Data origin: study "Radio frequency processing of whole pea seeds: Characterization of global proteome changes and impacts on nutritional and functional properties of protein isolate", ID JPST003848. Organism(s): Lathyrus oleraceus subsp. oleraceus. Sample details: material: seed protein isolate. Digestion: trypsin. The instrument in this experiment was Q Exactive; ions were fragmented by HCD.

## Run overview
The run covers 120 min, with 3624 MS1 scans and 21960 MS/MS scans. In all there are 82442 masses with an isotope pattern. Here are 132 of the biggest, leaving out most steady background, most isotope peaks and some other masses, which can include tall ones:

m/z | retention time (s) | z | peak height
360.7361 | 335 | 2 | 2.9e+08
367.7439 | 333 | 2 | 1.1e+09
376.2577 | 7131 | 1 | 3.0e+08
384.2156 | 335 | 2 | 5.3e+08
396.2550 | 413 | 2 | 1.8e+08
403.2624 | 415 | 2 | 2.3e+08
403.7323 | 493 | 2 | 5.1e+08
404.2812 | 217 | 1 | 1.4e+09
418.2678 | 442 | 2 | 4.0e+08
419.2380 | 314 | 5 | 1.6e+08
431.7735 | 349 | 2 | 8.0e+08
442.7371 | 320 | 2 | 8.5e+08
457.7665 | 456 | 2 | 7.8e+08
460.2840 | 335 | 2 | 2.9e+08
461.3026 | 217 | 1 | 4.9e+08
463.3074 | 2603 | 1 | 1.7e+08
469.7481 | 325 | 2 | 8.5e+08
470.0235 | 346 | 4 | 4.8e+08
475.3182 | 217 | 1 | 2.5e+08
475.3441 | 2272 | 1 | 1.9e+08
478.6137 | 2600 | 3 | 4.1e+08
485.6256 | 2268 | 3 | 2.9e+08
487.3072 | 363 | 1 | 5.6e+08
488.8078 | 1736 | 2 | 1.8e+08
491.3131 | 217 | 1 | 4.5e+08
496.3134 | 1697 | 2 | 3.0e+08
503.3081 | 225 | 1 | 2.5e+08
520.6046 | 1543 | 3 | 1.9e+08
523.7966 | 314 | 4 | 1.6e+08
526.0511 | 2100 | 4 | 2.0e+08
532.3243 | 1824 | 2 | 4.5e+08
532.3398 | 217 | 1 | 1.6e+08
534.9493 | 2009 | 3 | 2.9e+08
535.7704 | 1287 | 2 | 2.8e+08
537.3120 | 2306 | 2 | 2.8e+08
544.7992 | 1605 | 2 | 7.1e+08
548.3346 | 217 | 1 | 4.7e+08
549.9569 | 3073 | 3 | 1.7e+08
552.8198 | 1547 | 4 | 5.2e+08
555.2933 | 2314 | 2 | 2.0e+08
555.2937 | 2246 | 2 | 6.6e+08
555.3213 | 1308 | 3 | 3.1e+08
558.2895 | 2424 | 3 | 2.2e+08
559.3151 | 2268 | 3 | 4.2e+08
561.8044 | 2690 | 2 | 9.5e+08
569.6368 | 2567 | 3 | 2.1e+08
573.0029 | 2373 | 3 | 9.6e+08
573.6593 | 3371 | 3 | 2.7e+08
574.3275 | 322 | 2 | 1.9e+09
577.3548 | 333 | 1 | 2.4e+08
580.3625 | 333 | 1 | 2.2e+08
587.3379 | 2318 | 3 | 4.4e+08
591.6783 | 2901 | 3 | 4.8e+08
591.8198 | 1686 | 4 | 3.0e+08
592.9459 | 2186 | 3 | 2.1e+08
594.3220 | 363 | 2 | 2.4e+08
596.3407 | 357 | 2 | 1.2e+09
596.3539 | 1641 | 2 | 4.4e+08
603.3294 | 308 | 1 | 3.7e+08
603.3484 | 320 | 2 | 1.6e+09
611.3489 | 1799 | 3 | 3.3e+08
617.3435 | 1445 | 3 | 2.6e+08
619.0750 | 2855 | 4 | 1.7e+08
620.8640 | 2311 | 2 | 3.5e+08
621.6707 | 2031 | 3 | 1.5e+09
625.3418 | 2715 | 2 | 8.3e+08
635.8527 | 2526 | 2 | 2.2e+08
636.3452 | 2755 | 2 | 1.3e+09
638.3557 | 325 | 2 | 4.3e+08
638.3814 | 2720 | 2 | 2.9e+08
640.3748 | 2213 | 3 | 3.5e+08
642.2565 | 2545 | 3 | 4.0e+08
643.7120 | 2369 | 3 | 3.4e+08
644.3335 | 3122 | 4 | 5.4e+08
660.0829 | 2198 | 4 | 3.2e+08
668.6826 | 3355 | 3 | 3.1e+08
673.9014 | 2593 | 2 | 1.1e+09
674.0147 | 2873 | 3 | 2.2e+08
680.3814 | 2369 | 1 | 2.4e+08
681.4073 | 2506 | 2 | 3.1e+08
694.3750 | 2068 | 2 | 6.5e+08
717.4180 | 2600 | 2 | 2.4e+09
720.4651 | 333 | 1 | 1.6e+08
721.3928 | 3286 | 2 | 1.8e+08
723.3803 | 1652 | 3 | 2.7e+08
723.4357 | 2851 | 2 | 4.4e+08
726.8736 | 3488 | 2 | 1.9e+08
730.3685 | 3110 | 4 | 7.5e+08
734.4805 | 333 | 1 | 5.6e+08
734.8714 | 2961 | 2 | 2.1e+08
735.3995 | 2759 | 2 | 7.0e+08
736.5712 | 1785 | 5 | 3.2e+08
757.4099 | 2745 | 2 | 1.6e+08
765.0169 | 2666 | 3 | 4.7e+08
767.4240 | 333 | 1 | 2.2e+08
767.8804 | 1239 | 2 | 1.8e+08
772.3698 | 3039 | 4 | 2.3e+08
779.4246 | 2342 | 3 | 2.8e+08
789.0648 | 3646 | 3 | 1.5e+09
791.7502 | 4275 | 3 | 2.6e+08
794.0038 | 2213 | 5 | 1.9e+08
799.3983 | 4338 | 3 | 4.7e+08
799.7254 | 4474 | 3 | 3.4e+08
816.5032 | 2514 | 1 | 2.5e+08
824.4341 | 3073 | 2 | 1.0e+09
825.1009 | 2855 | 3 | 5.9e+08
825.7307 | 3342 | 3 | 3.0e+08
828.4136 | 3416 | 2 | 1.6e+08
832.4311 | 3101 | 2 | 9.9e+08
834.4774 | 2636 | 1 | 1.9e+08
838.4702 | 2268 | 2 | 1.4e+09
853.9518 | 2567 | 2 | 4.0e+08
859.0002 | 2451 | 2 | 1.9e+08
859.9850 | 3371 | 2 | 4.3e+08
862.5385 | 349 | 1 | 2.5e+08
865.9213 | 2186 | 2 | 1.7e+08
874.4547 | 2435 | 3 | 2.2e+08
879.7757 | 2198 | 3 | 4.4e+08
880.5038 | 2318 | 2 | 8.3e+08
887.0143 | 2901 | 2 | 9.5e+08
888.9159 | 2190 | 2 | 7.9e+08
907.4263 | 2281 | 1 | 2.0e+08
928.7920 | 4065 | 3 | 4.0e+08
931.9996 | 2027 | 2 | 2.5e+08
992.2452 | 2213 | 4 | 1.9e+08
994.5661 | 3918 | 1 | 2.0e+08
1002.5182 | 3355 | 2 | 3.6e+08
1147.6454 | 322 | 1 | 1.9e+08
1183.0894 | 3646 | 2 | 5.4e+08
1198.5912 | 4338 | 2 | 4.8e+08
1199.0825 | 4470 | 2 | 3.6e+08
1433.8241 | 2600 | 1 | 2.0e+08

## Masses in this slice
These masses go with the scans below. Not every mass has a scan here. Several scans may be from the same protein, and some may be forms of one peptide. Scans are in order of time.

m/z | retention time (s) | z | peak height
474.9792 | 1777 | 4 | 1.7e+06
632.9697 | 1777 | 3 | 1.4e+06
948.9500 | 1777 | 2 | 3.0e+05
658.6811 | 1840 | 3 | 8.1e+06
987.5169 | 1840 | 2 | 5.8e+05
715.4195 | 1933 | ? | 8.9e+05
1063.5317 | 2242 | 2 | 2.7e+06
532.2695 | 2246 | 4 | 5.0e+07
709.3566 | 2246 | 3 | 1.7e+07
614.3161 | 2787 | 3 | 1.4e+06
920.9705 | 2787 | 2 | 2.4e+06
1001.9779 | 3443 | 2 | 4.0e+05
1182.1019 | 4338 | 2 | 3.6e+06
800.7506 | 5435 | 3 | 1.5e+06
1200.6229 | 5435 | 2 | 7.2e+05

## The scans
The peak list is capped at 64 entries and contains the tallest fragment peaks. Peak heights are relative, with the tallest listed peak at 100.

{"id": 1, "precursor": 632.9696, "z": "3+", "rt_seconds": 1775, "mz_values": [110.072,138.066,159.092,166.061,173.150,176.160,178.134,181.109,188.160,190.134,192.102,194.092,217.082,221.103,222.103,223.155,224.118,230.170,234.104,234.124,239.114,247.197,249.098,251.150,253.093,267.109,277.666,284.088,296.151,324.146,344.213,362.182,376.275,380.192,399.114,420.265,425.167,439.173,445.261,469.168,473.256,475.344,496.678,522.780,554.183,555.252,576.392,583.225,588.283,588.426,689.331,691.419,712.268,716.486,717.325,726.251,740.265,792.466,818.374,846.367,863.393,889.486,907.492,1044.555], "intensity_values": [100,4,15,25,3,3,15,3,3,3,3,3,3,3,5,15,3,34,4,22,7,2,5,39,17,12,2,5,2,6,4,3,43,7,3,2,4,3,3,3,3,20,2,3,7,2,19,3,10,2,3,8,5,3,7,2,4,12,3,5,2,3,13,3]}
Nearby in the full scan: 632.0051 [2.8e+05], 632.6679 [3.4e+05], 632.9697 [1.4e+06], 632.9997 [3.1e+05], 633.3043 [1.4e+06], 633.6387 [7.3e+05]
Fragment annotation:
y1	376.275
y2	475.344
y3	576.392
y4	691.419
y5	792.466
y6	907.492
y7	1044.555
y7^2+	522.780
b2	251.150
b3	380.192
y6-H2O	889.486
b3-H2O	362.182
a2	223.155
internal DT	217.082
internal HE-CO	239.114
internal HE-H2O	249.098
internal HD	253.093
internal HE	267.109
internal WH-CO	296.151
internal WH	324.146
internal DWH	439.173
internal HDTD	469.168
immonium H	110.072
immonium W	159.092
tag ion	230.170
Best match: LHEGDDWHDTDTVK(tmt) [99%]

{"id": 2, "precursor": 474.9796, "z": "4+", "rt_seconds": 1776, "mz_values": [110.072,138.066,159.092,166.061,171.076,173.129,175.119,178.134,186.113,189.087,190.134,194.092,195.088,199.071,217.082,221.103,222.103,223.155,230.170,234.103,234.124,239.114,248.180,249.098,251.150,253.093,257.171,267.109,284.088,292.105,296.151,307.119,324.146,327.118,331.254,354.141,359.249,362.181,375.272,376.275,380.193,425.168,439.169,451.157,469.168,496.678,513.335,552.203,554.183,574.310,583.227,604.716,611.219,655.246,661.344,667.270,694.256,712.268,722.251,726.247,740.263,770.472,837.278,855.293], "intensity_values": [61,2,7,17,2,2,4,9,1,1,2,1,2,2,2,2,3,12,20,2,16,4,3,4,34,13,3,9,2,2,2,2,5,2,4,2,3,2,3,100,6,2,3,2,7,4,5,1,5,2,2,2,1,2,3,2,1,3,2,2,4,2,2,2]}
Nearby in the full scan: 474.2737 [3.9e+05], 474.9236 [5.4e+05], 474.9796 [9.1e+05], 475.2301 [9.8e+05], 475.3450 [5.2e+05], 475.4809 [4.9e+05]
The same neutral mass as scan 1, in a different charge state and at about the same time. Recurring here: scan 1's b2, b3 and y1.
Fragment annotation:
y1	376.275
b2	251.150
b3	380.193
b6	667.270
y1-NH3	359.249
b3-H2O	362.181
a2	223.155
internal DT-CO	189.087
internal DT-H2O	199.071
internal DT	217.082
internal HE-CO	239.114
internal HE-H2O	249.098
internal HD	253.093
internal HE	267.109
internal WH-CO	296.151
internal WH	324.146
internal HDT	354.141
internal DWH	439.169
internal HDTD	469.168
immonium H	110.072
immonium W	159.092
tag ion	230.170
Best match: LHEGDDWHDTDTVK(tmt) [50%]

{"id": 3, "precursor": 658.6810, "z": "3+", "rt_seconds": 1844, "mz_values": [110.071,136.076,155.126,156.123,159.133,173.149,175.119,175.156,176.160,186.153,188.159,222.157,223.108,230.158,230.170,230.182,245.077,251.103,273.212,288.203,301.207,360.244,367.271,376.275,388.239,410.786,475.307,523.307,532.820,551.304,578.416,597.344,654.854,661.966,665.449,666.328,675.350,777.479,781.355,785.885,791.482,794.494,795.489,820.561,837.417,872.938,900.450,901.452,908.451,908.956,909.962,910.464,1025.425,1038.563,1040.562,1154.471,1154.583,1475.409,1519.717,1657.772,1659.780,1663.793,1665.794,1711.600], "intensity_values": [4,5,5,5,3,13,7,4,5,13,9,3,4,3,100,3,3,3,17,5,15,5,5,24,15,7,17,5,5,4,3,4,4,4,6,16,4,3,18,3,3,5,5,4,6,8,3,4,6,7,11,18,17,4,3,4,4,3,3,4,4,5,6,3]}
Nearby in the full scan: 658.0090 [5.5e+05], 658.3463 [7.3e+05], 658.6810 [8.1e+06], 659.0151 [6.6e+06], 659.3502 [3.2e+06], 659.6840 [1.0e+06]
Fragment annotation:
y1	376.275
y2^2+	367.271
y3	820.561
y3^2+	410.786
y4^2+	475.307
y5^2+	532.820
y6^2+	597.344
y7^2+	654.854
y10^2+	837.417
b1	301.207
b2	388.239
b3	551.304
b4	666.328
b5	781.355
b7	1025.425
b8	1154.471
a1	273.212
a2	360.244
a3	523.307
immonium Y	136.076
tag ion	230.170
Best match: (tmt)-ASYDDEDESK(tmt)K(tmt) [99%]

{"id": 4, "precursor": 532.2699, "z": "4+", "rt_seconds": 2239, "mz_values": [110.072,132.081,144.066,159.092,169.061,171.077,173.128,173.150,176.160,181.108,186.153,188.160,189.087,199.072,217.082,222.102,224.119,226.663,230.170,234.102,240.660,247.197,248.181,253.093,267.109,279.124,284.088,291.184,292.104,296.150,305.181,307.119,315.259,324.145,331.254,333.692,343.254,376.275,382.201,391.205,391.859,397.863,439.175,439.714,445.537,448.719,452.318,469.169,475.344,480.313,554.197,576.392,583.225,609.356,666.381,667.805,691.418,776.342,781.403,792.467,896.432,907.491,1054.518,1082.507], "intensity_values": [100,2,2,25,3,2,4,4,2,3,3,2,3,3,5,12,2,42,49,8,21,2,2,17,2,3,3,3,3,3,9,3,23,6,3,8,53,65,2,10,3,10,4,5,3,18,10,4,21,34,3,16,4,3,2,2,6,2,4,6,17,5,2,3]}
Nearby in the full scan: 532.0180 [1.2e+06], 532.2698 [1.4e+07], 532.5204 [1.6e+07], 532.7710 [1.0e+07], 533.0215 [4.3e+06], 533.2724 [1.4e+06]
Compared with scan 1, this peptide measures about 229.16 Da heavier. Shared peaks include that scan's y1, y2, y3, y4, y5 and y6. Shifted by that mass: scan 1's b2 to 480.313, b3 to 609.356.
Fragment annotation:
y1	376.275
y2	475.344
y3	576.392
y4	691.418
y5	792.467
y6	907.491
b1	343.254
b2	480.313
b2^2+	240.660
b3	609.356
b3^2+	305.181
b4	666.381
b4^2+	333.692
b5	781.403
b5^2+	391.205
b6	896.432
b6^2+	448.719
b7	1082.507
b9^2+	667.805
b9^3+	445.537
b5-H2O^2+	382.201
b6-H2O^2+	439.714
a1	315.259
a2	452.318
a7	1054.518
internal DT-CO	189.087
internal DT-H2O	199.072
internal DT	217.082
internal HD	253.093
internal HE	267.109
internal WH-CO	296.150
internal WH	324.145
internal DWH	439.175
internal HDTD	469.169
internal DDWH	554.197
immonium H	110.072
immonium W	159.092
tag ion	230.170
Best match: (tmt)-LHEGDDWHDTDTVK(tmt) [99%]

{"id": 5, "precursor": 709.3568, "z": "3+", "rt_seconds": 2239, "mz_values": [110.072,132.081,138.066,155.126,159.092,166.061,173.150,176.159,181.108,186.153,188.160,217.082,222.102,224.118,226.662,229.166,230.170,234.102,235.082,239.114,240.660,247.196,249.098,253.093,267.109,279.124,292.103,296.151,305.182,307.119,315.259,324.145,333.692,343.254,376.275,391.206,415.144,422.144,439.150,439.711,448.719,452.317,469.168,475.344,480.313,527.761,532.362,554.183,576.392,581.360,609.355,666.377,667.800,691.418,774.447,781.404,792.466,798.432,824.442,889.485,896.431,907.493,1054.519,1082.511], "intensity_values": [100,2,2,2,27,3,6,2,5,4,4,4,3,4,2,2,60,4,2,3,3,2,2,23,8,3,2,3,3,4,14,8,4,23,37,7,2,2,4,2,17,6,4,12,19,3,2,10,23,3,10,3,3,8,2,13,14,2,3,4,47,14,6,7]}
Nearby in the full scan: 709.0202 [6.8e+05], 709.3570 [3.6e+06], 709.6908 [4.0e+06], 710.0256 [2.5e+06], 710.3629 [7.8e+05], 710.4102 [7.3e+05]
Same neutral mass as scan 4, at another charge and at about the same time. Shared peaks include that scan's b7, b9^2+, y1, y2, y3, y4, y5 and y6.
Fragment annotation:
y1	376.275
y2	475.344
y3	576.392
y4	691.418
y5	792.466
y6	907.493
b1	343.254
b2	480.313
b2^2+	240.660
b3	609.355
b3^2+	305.182
b4	666.377
b4^2+	333.692
b5	781.404
b5^2+	391.206
b6	896.431
b6^2+	448.719
b7	1082.511
b9^2+	667.800
y6-H2O	889.485
b6-H2O^2+	439.711
a1	315.259
a2	452.317
a3	581.360
a7	1054.519
internal DT	217.082
internal HE-CO	239.114
internal HE-H2O	249.098
internal HD	253.093
internal HE	267.109
internal WH-CO	296.151
internal WH	324.145
internal HDTD	469.168
immonium H	110.072
immonium W	159.092
tag ion	230.170
Best match: (tmt)-LHEGDDWHDTDTVK(tmt) [99%]

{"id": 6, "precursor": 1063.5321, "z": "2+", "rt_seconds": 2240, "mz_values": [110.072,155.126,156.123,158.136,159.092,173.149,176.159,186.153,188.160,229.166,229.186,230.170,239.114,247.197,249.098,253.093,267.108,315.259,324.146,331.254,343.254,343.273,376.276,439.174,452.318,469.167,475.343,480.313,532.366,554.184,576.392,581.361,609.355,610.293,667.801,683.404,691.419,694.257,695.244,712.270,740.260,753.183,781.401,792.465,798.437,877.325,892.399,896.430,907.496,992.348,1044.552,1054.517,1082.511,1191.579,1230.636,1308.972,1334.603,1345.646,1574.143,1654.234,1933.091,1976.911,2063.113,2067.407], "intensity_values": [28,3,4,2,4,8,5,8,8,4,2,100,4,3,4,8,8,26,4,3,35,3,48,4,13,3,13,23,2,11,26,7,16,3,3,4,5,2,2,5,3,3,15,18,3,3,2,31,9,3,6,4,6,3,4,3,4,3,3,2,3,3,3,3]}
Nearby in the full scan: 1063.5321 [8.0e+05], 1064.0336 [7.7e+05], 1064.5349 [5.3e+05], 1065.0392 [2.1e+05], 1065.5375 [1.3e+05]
The same neutral mass as scan 4, in a different charge state and at about the same time. Shared peaks include scan 4's b7, b9^2+, y1, y2, y3, y4, y5 and y6.
Fragment annotation:
y1	376.276
y2	475.343
y3	576.392
y4	691.419
y5	792.465
y6	907.496
y7	1044.552
y8	1230.636
y13^2+	892.399
b1	343.254
b2	480.313
b3	609.355
b5	781.401
b6	896.430
b7	1082.511
b8^2+	610.293
b9	1334.603
b9^2+	667.801
a1	315.259
a2	452.318
a3	581.361
p-H2O^2+	1054.517
internal HE-CO	239.114
internal HE-H2O	249.098
internal HD	253.093
internal HE	267.108
internal WH	324.146
internal DWH	439.174
internal HDTD	469.167
immonium H	110.072
immonium W	159.092
tag ion	230.170
Best match: (tmt)-LHEGDDWHDTDTVK(tmt) [99%]

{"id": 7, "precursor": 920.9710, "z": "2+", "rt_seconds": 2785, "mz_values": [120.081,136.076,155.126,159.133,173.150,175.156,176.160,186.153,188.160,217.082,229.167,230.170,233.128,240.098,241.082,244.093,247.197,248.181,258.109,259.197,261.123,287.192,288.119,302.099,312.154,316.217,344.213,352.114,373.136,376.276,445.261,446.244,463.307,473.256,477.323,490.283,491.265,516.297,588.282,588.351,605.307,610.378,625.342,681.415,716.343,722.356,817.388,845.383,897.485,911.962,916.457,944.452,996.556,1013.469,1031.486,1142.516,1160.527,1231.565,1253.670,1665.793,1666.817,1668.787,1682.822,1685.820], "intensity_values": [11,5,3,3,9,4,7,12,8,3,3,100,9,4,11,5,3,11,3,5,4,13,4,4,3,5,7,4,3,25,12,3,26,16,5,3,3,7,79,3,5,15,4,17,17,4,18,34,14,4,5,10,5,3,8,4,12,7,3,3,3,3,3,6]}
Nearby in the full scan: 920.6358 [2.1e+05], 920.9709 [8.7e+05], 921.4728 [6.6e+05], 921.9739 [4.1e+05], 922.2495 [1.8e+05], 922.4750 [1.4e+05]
Fragment annotation:
y1	376.276
y2	463.307
y3	610.378
y4	681.415
y6	897.485
y7	996.556
b1	287.192
b2	344.213
b3	473.256
b4	588.282
b5	716.343
b6	845.383
b7	944.452
b8	1031.486
b9	1160.527
b10	1231.565
b8-H2O	1013.469
b9-H2O	1142.516
a1	259.197
a2	316.217
a3	445.261
a6	817.388
a7	916.457
p-H2O^2+	911.962
internal SE	217.082
internal QE-H2O	240.098
internal DQ	244.093
internal QE	258.109
internal SEA	288.119
internal GED	302.099
internal EDQ	373.136
immonium F	120.081
tag ion	230.170
Best match: (tmt)-GGEDQEVSEAFSK(tmt) [99%]

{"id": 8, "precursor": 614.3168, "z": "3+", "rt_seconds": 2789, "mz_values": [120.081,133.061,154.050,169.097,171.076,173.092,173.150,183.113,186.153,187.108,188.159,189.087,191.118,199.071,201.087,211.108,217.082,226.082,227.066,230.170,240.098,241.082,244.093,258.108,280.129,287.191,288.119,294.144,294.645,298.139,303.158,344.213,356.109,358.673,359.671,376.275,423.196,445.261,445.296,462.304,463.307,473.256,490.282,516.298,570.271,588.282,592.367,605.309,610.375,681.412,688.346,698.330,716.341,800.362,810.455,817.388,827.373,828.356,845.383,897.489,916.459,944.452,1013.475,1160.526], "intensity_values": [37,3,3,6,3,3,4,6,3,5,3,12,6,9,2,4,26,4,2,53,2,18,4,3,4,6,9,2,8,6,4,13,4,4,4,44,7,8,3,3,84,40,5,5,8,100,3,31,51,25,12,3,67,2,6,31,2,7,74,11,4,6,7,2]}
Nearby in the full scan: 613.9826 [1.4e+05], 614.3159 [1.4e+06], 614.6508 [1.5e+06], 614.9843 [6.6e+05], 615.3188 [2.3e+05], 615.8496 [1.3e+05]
Same neutral mass as scan 7, at another charge and at about the same time. The peaks in common include that scan's b6, b7, b9, y1, y2, y3, y4 and y6.
Fragment annotation:
y1	376.275
y2	463.307
y3	610.375
y4	681.412
y5	810.455
y6	897.489
b1	287.191
b2	344.213
b3	473.256
b4	588.282
b5	716.341
b6	845.383
b7	944.452
b9	1160.526
y2-H2O	445.296
y3-H2O	592.367
b4-H2O	570.271
b5-H2O	698.330
b6-H2O	827.373
b6-NH3	828.356
b8-H2O	1013.475
a3	445.261
a5	688.346
a6	817.388
a7	916.459
internal VS-H2O	169.097
internal EA-CO	173.092
internal VS	187.108
internal SE-CO	189.087
internal SE-H2O	199.071
internal EA	201.087
internal SE	217.082
internal QE-H2O	240.098
internal DQ	244.093
internal QE	258.108
internal SEA	288.119
immonium F	120.081
tag ion	230.170
Best match: (tmt)-GGEDQEVSEAFSK(tmt) [99%]

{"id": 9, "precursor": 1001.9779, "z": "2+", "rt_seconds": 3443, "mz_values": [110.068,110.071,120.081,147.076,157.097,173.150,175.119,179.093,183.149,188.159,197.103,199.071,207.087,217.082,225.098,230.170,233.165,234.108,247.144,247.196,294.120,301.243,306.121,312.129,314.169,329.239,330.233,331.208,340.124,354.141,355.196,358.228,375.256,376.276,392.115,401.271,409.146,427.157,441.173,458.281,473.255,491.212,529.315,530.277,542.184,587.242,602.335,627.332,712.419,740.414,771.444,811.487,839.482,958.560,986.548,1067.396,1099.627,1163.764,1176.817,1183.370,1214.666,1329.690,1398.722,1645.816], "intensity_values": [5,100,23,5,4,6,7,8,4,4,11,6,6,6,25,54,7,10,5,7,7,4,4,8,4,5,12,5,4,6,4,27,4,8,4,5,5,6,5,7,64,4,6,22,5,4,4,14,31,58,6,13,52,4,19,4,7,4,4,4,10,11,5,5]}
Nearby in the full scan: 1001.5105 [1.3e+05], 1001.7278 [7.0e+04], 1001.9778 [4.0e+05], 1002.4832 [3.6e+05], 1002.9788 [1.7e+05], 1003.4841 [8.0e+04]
Fragment annotation:
y1	147.076
y2	234.108
y5	587.242
b1	358.228
b2	473.255
b3	530.277
b4	627.332
b5	740.414
b6	839.482
b7	986.548
b8	1099.627
b9	1214.666
b10	1329.690
y2-NH3	217.082
a1	330.233
a5	712.419
a6	811.487
a7	958.560
internal SH-CO	197.103
internal SH-H2O	207.087
internal SH	225.098
internal VF	247.144
internal SHS-H2O	294.120
internal SHS	312.129
internal DSH	340.124
internal HSE	354.141
internal DSHS	427.157
internal SHSE	441.173
internal FIDD	491.212
immonium H	110.071
immonium F	120.081
tag ion	230.170
Best match: (tmt)-QDGPIVFIDDSHSESQ [99%]

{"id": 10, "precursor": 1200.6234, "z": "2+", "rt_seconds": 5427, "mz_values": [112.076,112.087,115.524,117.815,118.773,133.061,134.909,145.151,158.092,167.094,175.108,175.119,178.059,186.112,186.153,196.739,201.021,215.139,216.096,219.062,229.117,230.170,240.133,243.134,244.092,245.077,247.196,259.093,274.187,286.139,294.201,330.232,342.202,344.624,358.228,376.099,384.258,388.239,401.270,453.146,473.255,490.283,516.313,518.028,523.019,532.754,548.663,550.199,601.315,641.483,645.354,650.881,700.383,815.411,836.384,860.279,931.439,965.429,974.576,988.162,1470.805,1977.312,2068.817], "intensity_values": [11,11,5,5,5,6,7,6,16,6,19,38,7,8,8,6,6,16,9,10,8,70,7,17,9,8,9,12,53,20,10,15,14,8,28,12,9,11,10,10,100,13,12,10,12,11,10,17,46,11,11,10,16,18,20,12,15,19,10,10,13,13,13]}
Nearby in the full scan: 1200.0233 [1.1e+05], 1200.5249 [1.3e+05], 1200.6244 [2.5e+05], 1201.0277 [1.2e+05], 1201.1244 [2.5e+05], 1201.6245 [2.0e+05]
Fragment annotation:
y1	175.119
y2	274.187
y4	516.313
y5	645.354
y12	1470.805
b1	358.228
b2	473.255
b3	601.315
b4	700.383
b5	815.411
y1-NH3	158.092
a1	330.232
internal ELV	342.202
immonium R-NH3	112.087
tag ion	230.170
Best match: (tmt)-QDQVDDEELLELVELEVR [99%]

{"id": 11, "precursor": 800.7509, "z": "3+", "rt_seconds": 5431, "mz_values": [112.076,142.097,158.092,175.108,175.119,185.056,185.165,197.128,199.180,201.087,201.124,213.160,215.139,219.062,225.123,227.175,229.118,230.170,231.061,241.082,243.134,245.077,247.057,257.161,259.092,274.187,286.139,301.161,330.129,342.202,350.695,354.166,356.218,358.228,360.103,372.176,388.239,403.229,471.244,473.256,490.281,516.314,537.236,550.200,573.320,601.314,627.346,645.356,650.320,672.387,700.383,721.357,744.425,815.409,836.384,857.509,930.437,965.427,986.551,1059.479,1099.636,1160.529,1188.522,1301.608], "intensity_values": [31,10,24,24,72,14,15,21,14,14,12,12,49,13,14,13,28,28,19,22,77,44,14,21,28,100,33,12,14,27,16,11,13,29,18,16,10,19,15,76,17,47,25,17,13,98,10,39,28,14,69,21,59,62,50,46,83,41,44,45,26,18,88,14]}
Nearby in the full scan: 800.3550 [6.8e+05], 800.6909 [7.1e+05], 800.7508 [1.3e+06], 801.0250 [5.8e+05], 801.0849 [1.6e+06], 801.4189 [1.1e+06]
Same neutral mass as scan 10, in a different charge state and at about the same time. Shared peaks include scan 10's b2, b3, b4, b5, y1, y2, y4 and y5.
Fragment annotation:
y1	175.119
y2	274.187
y3	403.229
y4	516.314
y5	645.356
y6	744.425
y7	857.509
y8	986.551
y9	1099.636
b1	358.228
b2	473.256
b3	601.314
b4	700.383
b5	815.409
b6	930.437
b7	1059.479
b8	1188.522
b9	1301.608
y1-NH3	158.092
y2-NH3	257.161
y5-H2O	627.346
a3	573.320
a4	672.387
a8	1160.529
internal LV-CO	185.165
internal LL-CO	199.180
internal VE-CO	201.124
internal LV	213.160
internal EL-CO	215.139
internal EL-H2O	225.123
internal LL	227.175
internal VE	229.118
internal DD	231.061
internal EE-H2O	241.082
internal EL	243.134
internal DE	245.077
internal EE	259.092
internal VDD	330.129
internal ELV	342.202
internal EEL-H2O	354.166
internal ELL	356.218
internal DDE	360.103
internal EEL	372.176
internal ELVE	471.244
tag ion	230.170
Best match: (tmt)-QDQVDDEELLELVELEVR [99%]

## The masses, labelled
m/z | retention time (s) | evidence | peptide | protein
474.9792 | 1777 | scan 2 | LHEGDDWHDTDTVK(tmt) (uncertain) | Bet v I/Major latex protein domain-containing protein (A0A9D5AQL9), if the peptide is right
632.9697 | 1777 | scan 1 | LHEGDDWHDTDTVK(tmt) | Bet v I/Major latex protein domain-containing protein (A0A9D5AQL9)
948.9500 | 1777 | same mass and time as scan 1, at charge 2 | LHEGDDWHDTDTVK(tmt) | Bet v I/Major latex protein domain-containing protein (A0A9D5AQL9)
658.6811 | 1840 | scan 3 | (tmt)-ASYDDEDESK(tmt)K(tmt) | Transmembrane protein (A0A9D5A412)
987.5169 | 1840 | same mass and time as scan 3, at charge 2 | (tmt)-ASYDDEDESK(tmt)K(tmt) | Transmembrane protein (A0A9D5A412)
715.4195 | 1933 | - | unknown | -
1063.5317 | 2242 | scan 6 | (tmt)-LHEGDDWHDTDTVK(tmt) | Bet v I/Major latex protein domain-containing protein (A0A9D5AQL9)
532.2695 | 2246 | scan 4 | (tmt)-LHEGDDWHDTDTVK(tmt) | Bet v I/Major latex protein domain-containing protein (A0A9D5AQL9)
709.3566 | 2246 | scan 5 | (tmt)-LHEGDDWHDTDTVK(tmt) | Bet v I/Major latex protein domain-containing protein (A0A9D5AQL9)
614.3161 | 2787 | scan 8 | (tmt)-GGEDQEVSEAFSK(tmt) | Transmembrane protein (A0A9D5A412)
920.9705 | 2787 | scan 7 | (tmt)-GGEDQEVSEAFSK(tmt) | Transmembrane protein (A0A9D5A412)
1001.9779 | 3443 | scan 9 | (tmt)-QDGPIVFIDDSHSESQ | Cupin type-1 domain-containing protein (A0A9D4VX01)
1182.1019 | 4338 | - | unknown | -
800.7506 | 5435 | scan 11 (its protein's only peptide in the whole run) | (tmt)-QDQVDDEELLELVELEVR | tufA (rests on one peptide)
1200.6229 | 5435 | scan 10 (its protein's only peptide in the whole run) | (tmt)-QDQVDDEELLELVELEVR | tufA (rests on one peptide)

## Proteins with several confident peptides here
- Scans 3, 7 and 8: 2 peptides of Transmembrane protein (KIW84_076844, A0A9D5A412). These scans cover residues 36-46 and 98-110 of its 144 residues.